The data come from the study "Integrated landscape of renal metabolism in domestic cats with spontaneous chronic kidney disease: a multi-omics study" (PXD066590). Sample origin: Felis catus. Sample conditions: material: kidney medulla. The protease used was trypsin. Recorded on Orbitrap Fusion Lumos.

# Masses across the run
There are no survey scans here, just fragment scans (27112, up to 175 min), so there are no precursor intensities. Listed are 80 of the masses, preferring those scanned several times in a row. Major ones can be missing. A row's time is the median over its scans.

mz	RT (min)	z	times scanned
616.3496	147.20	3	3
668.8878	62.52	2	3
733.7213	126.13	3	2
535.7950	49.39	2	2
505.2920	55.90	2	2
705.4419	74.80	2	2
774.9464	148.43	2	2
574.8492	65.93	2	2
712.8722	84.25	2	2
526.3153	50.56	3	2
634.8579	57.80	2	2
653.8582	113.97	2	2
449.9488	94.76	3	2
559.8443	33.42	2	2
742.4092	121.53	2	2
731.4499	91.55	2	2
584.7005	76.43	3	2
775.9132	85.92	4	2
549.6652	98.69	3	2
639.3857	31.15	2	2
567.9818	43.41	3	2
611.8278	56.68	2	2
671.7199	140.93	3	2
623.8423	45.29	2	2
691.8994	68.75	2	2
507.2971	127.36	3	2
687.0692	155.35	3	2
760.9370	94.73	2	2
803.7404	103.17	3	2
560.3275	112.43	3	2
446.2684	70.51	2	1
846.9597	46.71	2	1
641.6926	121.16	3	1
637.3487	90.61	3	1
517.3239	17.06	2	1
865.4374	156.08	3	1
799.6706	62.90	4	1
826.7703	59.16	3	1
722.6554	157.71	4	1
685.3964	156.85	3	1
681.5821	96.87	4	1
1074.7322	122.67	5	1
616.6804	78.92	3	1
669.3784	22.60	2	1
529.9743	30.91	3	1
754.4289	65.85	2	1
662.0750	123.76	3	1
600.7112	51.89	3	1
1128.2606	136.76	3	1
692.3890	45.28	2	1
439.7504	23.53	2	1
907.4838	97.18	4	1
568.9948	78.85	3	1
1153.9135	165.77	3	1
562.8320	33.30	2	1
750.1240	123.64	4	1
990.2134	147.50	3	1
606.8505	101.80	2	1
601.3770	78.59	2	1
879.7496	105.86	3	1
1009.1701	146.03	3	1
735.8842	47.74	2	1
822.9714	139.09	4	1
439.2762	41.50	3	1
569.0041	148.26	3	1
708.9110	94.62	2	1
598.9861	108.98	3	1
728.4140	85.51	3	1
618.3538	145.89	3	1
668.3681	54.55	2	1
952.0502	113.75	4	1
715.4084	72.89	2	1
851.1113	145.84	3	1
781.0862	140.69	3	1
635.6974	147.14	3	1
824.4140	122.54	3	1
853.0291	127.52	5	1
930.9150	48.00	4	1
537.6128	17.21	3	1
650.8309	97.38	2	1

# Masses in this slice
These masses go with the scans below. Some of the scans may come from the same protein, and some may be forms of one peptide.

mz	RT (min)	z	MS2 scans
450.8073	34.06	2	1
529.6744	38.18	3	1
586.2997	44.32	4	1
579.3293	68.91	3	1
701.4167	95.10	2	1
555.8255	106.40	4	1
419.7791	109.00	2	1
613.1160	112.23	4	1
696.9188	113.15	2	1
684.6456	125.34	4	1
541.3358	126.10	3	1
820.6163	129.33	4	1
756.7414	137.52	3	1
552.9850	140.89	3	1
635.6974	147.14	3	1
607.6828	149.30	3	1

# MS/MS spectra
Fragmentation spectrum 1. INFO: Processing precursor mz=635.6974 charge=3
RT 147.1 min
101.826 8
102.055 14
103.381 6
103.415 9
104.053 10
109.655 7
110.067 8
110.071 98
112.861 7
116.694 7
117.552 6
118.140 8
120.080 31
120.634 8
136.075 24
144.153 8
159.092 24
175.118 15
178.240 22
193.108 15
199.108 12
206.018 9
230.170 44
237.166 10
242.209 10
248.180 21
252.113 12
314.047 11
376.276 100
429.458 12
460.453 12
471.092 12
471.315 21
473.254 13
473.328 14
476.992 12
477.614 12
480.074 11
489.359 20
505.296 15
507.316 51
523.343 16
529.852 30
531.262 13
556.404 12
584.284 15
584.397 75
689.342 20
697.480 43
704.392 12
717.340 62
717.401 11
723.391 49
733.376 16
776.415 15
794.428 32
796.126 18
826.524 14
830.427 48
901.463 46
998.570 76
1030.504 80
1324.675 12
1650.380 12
First choice: [TMT6plex]-ALGLLEN[Deamidated]GLASEMK[TMT6plex]
Conf.: 0.90
Protein: Barttin CLCNK type accessory subunit beta (BSND, A0ABI7ZR43)
Labelled peaks: 376.276 y1, 507.316 y2, 723.391 y4, 794.428 y5, 471.315 b3, 584.397 b4, 697.480 b5, 826.524 b6, 998.570 b8, 776.415 y5-H2O, 556.404 a4, 102.055 imm E, 104.053 imm M, 230.170 cleaved tag

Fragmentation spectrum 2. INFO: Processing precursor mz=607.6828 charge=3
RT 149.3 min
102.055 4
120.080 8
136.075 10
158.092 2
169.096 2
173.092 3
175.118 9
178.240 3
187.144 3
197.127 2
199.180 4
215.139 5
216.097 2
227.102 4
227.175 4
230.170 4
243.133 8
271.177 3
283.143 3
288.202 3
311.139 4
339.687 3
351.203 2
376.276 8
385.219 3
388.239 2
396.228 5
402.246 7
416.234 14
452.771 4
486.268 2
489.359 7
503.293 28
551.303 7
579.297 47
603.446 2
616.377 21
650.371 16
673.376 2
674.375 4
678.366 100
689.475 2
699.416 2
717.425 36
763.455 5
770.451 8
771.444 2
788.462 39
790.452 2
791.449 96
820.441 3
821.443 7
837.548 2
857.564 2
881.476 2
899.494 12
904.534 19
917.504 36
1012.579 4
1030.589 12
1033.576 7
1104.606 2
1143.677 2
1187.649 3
First choice: [TMT6plex]-GEYVLLEATLTNLR
Conf.: 0.99
Protein: Sushi domain containing 2 (SUSD2, A0ABI7ZJR8)
Labelled peaks: 175.118 y1, 288.202 y2, 402.246 y3, 503.293 y4, 616.377 y5, 717.425 y6, 788.462 y7, 917.504 y8, 1030.589 y9, 1143.677 y10, 416.234 b2, 579.297 b3, 678.366 b4, 791.449 b5, 904.534 b6, 1033.576 b7, 1104.606 b8, 158.092 y1-NH3, 271.177 y2-NH3, 385.219 y3-NH3, 486.268 y4-NH3, 699.416 y6-H2O, 770.451 y7-H2O, 899.494 y8-H2O, 1012.579 y9-H2O, 1187.649 b9-H2O, 388.239 a2, 551.303 a3, 650.371 a4, 763.455 a5, 173.092 AT internal, 187.144 TL-CO internal, 197.127 TL-H2O internal, 199.180 LL-CO internal, 215.139 TL internal, 216.097 TN internal, 227.175 LL internal, 243.133 LE internal, 102.055 imm E, 136.075 imm Y, 230.170 cleaved tag

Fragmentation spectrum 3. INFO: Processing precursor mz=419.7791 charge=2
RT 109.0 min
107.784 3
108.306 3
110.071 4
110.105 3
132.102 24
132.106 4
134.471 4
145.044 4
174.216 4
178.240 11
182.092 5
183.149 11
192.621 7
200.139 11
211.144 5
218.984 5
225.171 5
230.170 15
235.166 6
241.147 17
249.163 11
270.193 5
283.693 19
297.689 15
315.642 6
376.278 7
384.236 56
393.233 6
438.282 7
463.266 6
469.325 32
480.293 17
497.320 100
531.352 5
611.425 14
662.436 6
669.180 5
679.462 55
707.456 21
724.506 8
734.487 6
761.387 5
First choice: NLRLPLL
Conf.: 0.99
Protein: Apolipoprotein C-I (APOC1, P0DM82)
Labelled peaks: 132.102 y1, 611.425 y5, 724.506 y6, 384.236 b3, 497.320 b4, 249.163 b4++, 297.689 b5++, 707.456 b6, 480.293 b4-NH3, 200.139 a2, 469.325 a4, 679.462 a6, 183.149 LP-CO internal, 211.144 LP internal, 270.193 LR internal

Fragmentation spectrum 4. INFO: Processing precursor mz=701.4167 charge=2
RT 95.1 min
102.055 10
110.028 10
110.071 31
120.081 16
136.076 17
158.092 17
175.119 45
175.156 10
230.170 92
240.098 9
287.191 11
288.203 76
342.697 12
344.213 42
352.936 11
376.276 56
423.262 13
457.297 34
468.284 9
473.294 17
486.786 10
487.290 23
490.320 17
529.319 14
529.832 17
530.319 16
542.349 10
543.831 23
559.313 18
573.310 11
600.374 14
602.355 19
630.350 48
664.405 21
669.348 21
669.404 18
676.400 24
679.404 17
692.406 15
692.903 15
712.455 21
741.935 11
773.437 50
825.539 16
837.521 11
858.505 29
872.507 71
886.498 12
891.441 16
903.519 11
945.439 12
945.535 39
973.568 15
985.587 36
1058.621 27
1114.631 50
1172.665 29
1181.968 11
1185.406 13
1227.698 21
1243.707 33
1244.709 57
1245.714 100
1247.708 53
First choice: [TMT6plex]-NLSGTAVLELR
Conf.: 0.99
Protein: Peptidase M1 leukotriene A4 hydrolase/aminopeptidase C-terminal domain-containing protein (RNPEP, A0ABI7YND1)
Labelled peaks: 175.119 y1, 288.203 y2, 858.505 y8, 945.535 y9, 1058.621 y10, 344.213 b1, 457.297 b2, 773.437 b6, 872.507 b7, 985.587 b8, 1114.631 b9, 158.092 y1-NH3, 692.406 prec-H2O++, 692.903 prec-NH3++, 102.055 imm E, 230.170 cleaved tag

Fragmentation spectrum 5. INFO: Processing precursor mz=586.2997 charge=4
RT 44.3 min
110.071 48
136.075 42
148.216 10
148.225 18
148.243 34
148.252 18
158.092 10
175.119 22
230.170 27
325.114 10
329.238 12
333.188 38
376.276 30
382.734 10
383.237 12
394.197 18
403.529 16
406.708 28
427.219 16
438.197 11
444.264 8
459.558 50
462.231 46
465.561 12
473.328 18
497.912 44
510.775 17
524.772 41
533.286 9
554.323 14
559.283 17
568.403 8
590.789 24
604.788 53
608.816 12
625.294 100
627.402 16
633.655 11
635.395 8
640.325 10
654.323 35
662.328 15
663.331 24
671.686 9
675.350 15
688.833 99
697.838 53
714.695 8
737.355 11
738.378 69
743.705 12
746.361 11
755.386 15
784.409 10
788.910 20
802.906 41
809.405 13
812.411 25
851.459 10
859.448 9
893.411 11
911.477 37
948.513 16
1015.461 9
First choice: [TMT6plex]-VDSSGHVHC[Carbamidomethyl]VSPLLYETGR
Conf.: 0.99
Protein: Sushi domain containing 2 (SUSD2, A0ABI7ZJR8)
Labelled peaks: 175.119 y1, 333.188 y3, 462.231 y4, 625.294 y5, 738.378 y6, 851.459 y7, 948.513 y8, 329.238 b1, 444.264 b2, 675.350 b5, 812.411 b6, 406.708 b6++, 911.477 b7, 524.772 b8++, 604.788 b9++, 403.529 b9+++, 654.323 b10++, 697.838 b11++, 465.561 b11+++, 746.361 b12++, 497.912 b12+++, 802.906 b13++, 859.448 b14++, 158.092 y1-NH3, 688.833 b11-H2O++, 737.355 b12-H2O++, 110.071 imm H, 136.075 imm Y, 230.170 cleaved tag

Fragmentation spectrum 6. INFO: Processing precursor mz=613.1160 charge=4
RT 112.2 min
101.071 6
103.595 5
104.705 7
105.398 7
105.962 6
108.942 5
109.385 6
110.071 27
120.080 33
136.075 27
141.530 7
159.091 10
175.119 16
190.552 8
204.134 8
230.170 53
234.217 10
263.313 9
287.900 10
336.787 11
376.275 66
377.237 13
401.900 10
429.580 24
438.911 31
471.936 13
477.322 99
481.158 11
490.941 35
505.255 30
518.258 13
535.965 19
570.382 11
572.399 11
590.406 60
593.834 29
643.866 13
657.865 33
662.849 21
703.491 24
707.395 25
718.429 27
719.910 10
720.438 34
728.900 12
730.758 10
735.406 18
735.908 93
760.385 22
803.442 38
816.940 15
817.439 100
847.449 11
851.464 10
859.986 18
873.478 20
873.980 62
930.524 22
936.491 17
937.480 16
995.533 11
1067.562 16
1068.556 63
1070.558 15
First choice: [TMT6plex]-HEFGK[TMT6plex]EQVGYLLLTK[TMT6plex]
Conf.: 0.99
Protein: Alpha-1-acid glycoprotein (ORM1, A0ABI7WZE4)
Labelled peaks: 376.275 y1, 477.322 y2, 590.406 y3, 703.491 y4, 593.834 b6++, 657.865 b7++, 438.911 b7+++, 707.395 b8++, 471.936 b8+++, 735.908 b9++, 490.941 b9+++, 817.439 b10++, 873.980 b11++, 930.524 b12++, 572.399 y3-H2O, 101.071 imm Q, 110.071 imm H, 120.080 imm F, 136.075 imm Y, 230.170 cleaved tag

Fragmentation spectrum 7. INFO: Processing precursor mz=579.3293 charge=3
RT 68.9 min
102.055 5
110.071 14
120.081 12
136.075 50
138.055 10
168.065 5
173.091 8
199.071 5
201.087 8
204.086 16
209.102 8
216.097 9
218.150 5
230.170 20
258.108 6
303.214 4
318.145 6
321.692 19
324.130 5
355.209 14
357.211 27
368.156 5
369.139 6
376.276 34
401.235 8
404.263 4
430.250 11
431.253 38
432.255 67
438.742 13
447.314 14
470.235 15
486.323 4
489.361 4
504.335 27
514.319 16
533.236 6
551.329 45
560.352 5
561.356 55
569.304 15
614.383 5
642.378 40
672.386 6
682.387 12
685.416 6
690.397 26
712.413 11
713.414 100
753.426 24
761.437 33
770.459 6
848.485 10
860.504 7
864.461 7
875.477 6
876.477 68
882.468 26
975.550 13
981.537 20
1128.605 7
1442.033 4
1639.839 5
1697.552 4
First choice: [TMT6plex]-GNLQAYVAEGGAK[TMT6plex]
Conf.: 0.99
Protein: Aldehyde dehydrogenase family 16 member A1 (ALDH16A1, A0ABI7Z9S8)
Labelled peaks: 376.276 y1, 447.314 y2, 504.335 y3, 561.356 y4, 690.397 y5, 761.437 y6, 860.504 y7, 401.235 b2, 514.319 b3, 642.378 b4, 713.414 b5, 876.477 b6, 975.550 b7, 672.386 y5-H2O, 486.323 a3, 614.383 a4, 685.416 a5, 848.485 a6, 173.091 AE-CO internal, 201.087 AE internal, 258.108 AEG internal, 102.055 imm E, 136.075 imm Y, 230.170 cleaved tag

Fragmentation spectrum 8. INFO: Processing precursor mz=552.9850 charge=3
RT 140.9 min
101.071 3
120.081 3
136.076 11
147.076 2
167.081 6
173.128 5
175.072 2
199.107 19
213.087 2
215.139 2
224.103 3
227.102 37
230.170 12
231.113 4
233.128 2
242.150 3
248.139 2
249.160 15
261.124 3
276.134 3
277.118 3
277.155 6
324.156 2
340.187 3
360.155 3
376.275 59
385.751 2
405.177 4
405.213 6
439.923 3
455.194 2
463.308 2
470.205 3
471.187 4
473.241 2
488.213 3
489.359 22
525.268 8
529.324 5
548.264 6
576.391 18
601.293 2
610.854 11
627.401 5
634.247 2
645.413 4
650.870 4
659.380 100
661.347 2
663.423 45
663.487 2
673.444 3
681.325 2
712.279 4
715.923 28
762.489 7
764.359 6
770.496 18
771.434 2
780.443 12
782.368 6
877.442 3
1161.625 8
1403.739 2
First choice: YIQFETLVSSIK[TMT6plex]
Conf.: 0.99
Protein: Flavin-containing monooxygenase (LOC101086441, A0ABI7WA93)
Labelled peaks: 376.275 y1, 489.359 y2, 576.391 y3, 663.423 y4, 762.489 y5, 277.155 b2, 405.213 b3, 681.325 b5, 782.368 b6, 645.413 y4-H2O, 764.359 b6-H2O, 877.442 b7-H2O, 249.160 a2, 405.177 QFE internal, 101.071 imm Q, 120.081 imm F, 136.076 imm Y, 230.170 cleaved tag

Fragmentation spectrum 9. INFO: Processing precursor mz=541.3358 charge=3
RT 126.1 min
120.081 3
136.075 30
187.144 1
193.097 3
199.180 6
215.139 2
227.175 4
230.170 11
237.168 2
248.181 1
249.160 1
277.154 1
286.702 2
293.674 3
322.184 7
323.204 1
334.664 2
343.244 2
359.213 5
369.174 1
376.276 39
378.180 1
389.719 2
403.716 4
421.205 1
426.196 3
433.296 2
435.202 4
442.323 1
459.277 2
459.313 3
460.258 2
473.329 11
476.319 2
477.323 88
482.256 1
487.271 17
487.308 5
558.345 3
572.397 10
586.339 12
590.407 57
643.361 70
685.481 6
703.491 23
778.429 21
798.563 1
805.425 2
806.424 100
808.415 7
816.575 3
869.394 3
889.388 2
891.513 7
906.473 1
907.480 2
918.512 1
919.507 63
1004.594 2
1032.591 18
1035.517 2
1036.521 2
Compared with scan 6, this peptide measures about 827.45 Da lighter. The peaks in common include scan 6's y1, y2, y3 and y4.
First choice: [TMT6plex]-EQVGYLLLTK[TMT6plex]
Conf.: 0.99
Protein: Alpha-1-acid glycoprotein (ORM1, A0ABI7WZE4)
Labelled peaks: 376.276 y1, 477.323 y2, 590.407 y3, 703.491 y4, 816.575 y5, 359.213 b1, 487.271 b2, 586.339 b3, 643.361 b4, 806.424 b5, 919.507 b6, 1032.591 b7, 459.313 y2-H2O, 572.397 y3-H2O, 286.702 y3-H2O++, 685.481 y4-H2O, 343.244 y4-H2O++, 798.563 y5-H2O, 459.277 a2, 558.345 a3, 778.429 a5, 891.513 a6, 1004.594 a7, 187.144 LT-CO internal, 199.180 LL-CO internal, 215.139 LT internal, 227.175 LL internal, 249.160 YL-CO internal, 277.154 YL internal, 136.075 imm Y, 230.170 cleaved tag

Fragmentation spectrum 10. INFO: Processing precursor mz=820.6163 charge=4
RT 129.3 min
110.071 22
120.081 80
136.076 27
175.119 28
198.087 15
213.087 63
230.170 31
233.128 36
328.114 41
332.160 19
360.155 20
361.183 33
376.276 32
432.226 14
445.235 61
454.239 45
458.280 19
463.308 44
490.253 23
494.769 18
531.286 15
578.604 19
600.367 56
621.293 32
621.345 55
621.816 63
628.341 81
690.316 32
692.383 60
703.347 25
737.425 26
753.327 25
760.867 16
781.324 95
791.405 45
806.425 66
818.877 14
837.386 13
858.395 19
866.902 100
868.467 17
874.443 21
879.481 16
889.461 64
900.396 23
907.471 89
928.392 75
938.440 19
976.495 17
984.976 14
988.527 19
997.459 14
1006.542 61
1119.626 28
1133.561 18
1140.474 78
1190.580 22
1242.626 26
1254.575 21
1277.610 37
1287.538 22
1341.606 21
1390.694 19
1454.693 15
First choice: [TMT6plex]-EMMC[Carbamidomethyl]FPDFPYPDDYPNYMHHSK[TMT6plex]
Conf.: 0.99
Protein: Flavin-containing monooxygenase (LOC101086441, A0ABI7WA93)
Labelled peaks: 376.276 y1, 463.308 y2, 600.367 y3, 737.425 y4, 868.467 y5, 1242.626 y8, 621.816 y8++, 703.347 y9++, 760.867 y10++, 866.902 y12++, 490.253 b2, 621.293 b3, 781.324 b4, 928.392 b5, 1140.474 b7, 1287.538 b8, 858.395 y12-NH3++, 753.327 a4, 900.396 a5, 328.114 PDD internal, 360.155 FPD internal, 110.071 imm H, 120.081 imm F, 136.076 imm Y, 230.170 cleaved tag
Likely co-fragmented peptide: [TMT6plex]-DLYANTVLSGGTTM[Oxidation]YPGIADR, 3+, precursor 820.75. Ions: 175.119 y1, 361.183 y3, 458.280 b2, 531.286 y5, 621.345 b3, 628.341 y6, 692.383 b4, 791.405 y7, 806.425 b5, 907.471 b6, 938.440 y8, 1006.542 b7, 1119.626 b8, 1254.575 y12, 1341.606 y13, 1454.693 y14

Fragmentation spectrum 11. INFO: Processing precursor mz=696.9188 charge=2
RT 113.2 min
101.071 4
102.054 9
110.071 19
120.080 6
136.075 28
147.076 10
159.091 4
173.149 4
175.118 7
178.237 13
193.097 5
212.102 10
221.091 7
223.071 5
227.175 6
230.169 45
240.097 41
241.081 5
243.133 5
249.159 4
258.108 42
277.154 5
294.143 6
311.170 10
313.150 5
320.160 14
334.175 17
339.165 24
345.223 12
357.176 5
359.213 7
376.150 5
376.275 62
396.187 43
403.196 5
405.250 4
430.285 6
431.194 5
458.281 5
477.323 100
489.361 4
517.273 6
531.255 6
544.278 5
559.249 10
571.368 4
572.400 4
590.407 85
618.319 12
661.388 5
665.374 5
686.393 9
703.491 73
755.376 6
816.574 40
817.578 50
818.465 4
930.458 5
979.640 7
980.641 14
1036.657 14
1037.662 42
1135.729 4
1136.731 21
Against scan 9, the neutral mass is about 229.16 Da lighter. Shared peaks include scan 9's y1, y2, y3, y4 and y5. Shifted by that mass: that scan's b2 to 258.108, b3 to 357.176.
First choice: EQVGYLLLTK[TMT6plex]
Conf.: 0.99
Protein: Alpha-1-acid glycoprotein (ORM1, A0ABI7WZE4)
Labelled peaks: 376.275 y1, 477.323 y2, 590.407 y3, 703.491 y4, 816.574 y5, 979.640 y6, 1036.657 y7, 1135.729 y8, 258.108 b2, 357.176 b3, 572.400 y3-H2O, 240.097 b2-H2O, 241.081 b2-NH3, 339.165 b3-H2O, 396.187 b4-H2O, 559.249 b5-H2O, 102.054 a1, 193.097 GY-CO internal, 221.091 GY internal, 227.175 LL internal, 249.159 YL-CO internal, 277.154 YL internal, 320.160 VGY internal, 334.175 GYL internal, 101.071 imm Q, 136.075 imm Y, 230.169 cleaved tag

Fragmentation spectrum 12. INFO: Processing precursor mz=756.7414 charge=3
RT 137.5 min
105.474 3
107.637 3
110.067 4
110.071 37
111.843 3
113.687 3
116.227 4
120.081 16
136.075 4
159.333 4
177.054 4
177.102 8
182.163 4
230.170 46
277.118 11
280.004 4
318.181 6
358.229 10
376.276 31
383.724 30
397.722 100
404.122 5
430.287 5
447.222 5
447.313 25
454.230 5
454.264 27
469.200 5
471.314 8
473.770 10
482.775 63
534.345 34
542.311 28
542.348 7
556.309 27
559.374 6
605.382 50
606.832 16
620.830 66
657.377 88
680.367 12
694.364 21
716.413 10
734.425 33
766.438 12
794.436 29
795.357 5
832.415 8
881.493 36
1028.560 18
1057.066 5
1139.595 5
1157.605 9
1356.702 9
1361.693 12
First choice: [TMT6plex]-QLADHLGFEFFEASAK[TMT6plex]
Conf.: 0.99
Protein: Ras-related protein Rab-3 (RAB3A, A0ABI8ASV4)
Labelled peaks: 376.276 y1, 447.313 y2, 534.345 y3, 605.382 y4, 734.425 y5, 881.493 y6, 1028.560 y7, 1157.605 y8, 1361.693 y10, 358.229 b1, 471.314 b2, 542.348 b3, 657.377 b4, 794.436 b5, 397.722 b5++, 454.264 b6++, 482.775 b7++, 556.309 b8++, 620.830 b9++, 694.364 b10++, 832.415 b12++, 430.287 y2-NH3, 716.413 y5-H2O, 1139.595 y8-H2O, 473.770 b7-H2O++, 766.438 a5, 277.118 FE internal, 318.181 LGF internal, 447.222 LGFE internal, 110.071 imm H, 120.081 imm F, 230.170 cleaved tag

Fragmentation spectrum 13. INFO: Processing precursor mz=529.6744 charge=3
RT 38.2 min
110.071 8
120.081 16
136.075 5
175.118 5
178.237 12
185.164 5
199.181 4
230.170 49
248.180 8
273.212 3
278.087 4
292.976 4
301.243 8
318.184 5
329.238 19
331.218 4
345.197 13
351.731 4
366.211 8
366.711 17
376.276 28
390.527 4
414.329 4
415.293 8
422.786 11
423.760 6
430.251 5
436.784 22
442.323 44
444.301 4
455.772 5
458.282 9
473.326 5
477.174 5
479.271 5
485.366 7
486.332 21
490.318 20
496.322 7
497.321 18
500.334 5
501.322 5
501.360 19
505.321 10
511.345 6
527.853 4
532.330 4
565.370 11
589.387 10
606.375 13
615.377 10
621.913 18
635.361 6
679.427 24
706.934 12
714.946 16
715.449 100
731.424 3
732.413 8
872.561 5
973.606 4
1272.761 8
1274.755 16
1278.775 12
First choice: [TMT6plex]-DIGK[TMT6plex]PIEK[TMT6plex]
Conf.: 0.95
Protein: HTH cro/C1-type domain-containing protein (A0ABI8AI28)
Labelled peaks: 376.276 y1, 505.321 y2, 715.449 y4, 565.370 y6++, 621.913 y7++, 345.197 b1, 458.282 b2, 872.561 b4, 436.784 b4++, 606.375 b7++, 527.853 y5-H2O++, 230.170 cleaved tag

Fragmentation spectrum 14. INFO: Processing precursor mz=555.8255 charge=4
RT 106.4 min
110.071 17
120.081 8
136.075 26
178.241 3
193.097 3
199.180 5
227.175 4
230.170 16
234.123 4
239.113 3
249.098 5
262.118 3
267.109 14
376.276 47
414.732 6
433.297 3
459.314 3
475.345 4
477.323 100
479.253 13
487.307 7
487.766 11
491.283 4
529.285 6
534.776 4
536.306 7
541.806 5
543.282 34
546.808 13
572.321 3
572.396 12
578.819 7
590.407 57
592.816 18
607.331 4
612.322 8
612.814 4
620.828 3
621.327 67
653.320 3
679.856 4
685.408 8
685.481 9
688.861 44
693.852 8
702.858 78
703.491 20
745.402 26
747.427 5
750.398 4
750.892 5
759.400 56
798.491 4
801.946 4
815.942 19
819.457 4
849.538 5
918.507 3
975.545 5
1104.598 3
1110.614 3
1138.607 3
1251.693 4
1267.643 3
Relative to scan 6, the neutral mass is about 229.16 Da lighter. Shared peaks include scan 6's y1, y2, y3 and y4. Shifted by that mass, divided by the ion's charge: that scan's b6++ to 479.253, b7++ to 543.282, b8++ to 592.816, b9++ to 621.327, b10++ to 702.858.
First choice: HEFGK[TMT6plex]EQVGYLLLTK[TMT6plex]
Conf.: 0.99
Protein: Alpha-1-acid glycoprotein (ORM1, A0ABI7WZE4)
Labelled peaks: 376.276 y1, 477.323 y2, 590.407 y3, 703.491 y4, 267.109 b2, 414.732 b5++, 479.253 b6++, 543.282 b7++, 592.816 b8++, 621.327 b9++, 702.858 b10++, 759.400 b11++, 815.942 b12++, 459.314 y2-H2O, 572.396 y3-H2O, 685.481 y4-H2O, 249.098 b2-H2O, 612.322 b9-H2O++, 612.814 b9-NH3++, 693.852 b10-H2O++, 750.398 b11-H2O++, 750.892 b11-NH3++, 239.113 a2, 199.180 LL-CO internal, 227.175 LL internal, 487.307 K[TMT6plex]E internal, 110.071 imm H, 120.081 imm F, 136.075 imm Y, 230.170 cleaved tag

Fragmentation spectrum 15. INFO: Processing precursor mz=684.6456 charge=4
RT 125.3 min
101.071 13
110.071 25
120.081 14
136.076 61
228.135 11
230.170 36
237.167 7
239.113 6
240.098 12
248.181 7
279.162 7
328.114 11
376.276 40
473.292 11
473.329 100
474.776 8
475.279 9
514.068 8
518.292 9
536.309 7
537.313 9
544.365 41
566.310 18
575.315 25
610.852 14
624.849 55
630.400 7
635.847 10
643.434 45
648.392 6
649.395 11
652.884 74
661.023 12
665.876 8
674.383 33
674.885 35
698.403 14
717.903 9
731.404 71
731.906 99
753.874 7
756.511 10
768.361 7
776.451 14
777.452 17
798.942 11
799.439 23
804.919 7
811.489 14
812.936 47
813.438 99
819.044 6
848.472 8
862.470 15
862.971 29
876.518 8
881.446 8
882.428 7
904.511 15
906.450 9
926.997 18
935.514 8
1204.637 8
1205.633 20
First choice: [TMT6plex]-ATAPQLHSNVVNYVQQIVAPK[TMT6plex]
Conf.: 0.99
Protein: Peptidase M1 leukotriene A4 hydrolase/aminopeptidase C-terminal domain-containing protein (RNPEP, A0ABI7YND1)
Labelled peaks: 376.276 y1, 473.329 y2, 237.167 y2++, 544.365 y3, 643.434 y4, 756.511 y5, 473.292 b3, 698.403 b5, 811.489 b6, 474.776 b7++, 518.292 b8++, 575.315 b9++, 624.849 b10++, 674.383 b11++, 731.404 b12++, 812.936 b13++, 862.470 b14++, 566.310 b9-H2O++, 665.876 b11-NH3++, 228.135 VQ internal, 101.071 imm Q, 110.071 imm H, 136.076 imm Y, 230.170 cleaved tag, 475.279 b7++ iso1, 674.885 b11++ iso1, 731.906 b12++ iso1, 862.971 b14++ iso1

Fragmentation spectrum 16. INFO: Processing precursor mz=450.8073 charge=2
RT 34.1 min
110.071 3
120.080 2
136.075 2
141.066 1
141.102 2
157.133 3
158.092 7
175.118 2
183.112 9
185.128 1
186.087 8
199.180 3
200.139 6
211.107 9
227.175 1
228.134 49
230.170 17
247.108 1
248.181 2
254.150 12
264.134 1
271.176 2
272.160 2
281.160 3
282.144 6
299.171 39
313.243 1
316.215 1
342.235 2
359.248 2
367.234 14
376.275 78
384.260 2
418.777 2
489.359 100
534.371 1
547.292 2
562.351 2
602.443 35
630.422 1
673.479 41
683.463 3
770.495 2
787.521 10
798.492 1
First choice: ALGGLLK[TMT6plex]
Conf.: 0.45
Alternatives: ALGGILK[TMT6plex] (confidence 0.45)
Protein: DNA mismatch repair proteins mutS family domain-containing protein (A0ABI7Y4L1)
Labelled peaks, assuming the first: 376.275 y1, 489.359 y2, 602.443 y3, 185.128 b2, 299.171 b4, 359.248 y1-NH3, 281.160 b4-H2O, 157.133 a2, 271.176 a4, 199.180 LL-CO internal, 227.175 LL internal, 228.134 LGG internal, 230.170 cleaved tag

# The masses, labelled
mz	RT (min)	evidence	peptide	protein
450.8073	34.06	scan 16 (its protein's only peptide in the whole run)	ALGGLLK[TMT6plex] (I or L uncertain)	DNA mismatch repair proteins mutS family domain-containing protein (A0ABI7Y4L1) (rests on one peptide)
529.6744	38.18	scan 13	[TMT6plex]-DIGK[TMT6plex]PIEK[TMT6plex]	HTH cro/C1-type domain-containing protein (A0ABI8AI28)
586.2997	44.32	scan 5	[TMT6plex]-VDSSGHVHC[Carbamidomethyl]VSPLLYETGR	SUSD2
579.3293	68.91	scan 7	[TMT6plex]-GNLQAYVAEGGAK[TMT6plex]	ALDH16A1
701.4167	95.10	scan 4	[TMT6plex]-NLSGTAVLELR	RNPEP
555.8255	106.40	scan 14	HEFGK[TMT6plex]EQVGYLLLTK[TMT6plex]	ORM1
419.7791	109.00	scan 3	NLRLPLL	APOC1
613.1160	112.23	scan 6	[TMT6plex]-HEFGK[TMT6plex]EQVGYLLLTK[TMT6plex]	ORM1
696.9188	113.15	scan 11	EQVGYLLLTK[TMT6plex]	ORM1
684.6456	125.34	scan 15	[TMT6plex]-ATAPQLHSNVVNYVQQIVAPK[TMT6plex]	RNPEP
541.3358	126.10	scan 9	[TMT6plex]-EQVGYLLLTK[TMT6plex]	ORM1
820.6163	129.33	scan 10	[TMT6plex]-EMMC[Carbamidomethyl]FPDFPYPDDYPNYMHHSK[TMT6plex]	Flavin-containing monooxygenase (A0ABI7WA93)
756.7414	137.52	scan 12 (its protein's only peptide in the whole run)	[TMT6plex]-QLADHLGFEFFEASAK[TMT6plex]	RAB3A (rests on one peptide)
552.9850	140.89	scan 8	YIQFETLVSSIK[TMT6plex]	Flavin-containing monooxygenase (A0ABI7WA93)
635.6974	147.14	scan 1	[TMT6plex]-ALGLLEN[Deamidated]GLASEMK[TMT6plex]	BSND
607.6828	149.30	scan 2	[TMT6plex]-GEYVLLEATLTNLR	SUSD2

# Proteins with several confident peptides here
- Scans 2 and 5: 2 peptides of Sushi domain containing 2 (SUSD2, A0ABI7ZJR8). These scans cover residues 108-126 and 470-483 of its 823 residues.
- Scans 4 and 15: 2 peptides of Peptidase M1 leukotriene A4 hydrolase/aminopeptidase C-terminal domain-containing protein (RNPEP, A0ABI7YND1). These scans cover residues 58-68 and 628-648 of its 650 residues.
- Scans 6, 9, 11 and 14: 2 peptides of Alpha-1-acid glycoprotein (ORM1, A0ABI7WZE4). These scans cover residues 109-123 of its 201 residues.
- Scans 8 and 10: 2 peptides of Flavin-containing monooxygenase (LOC101086441, A0ABI7WA93). These scans cover residues 65-86 and 103-114 of its 532 residues.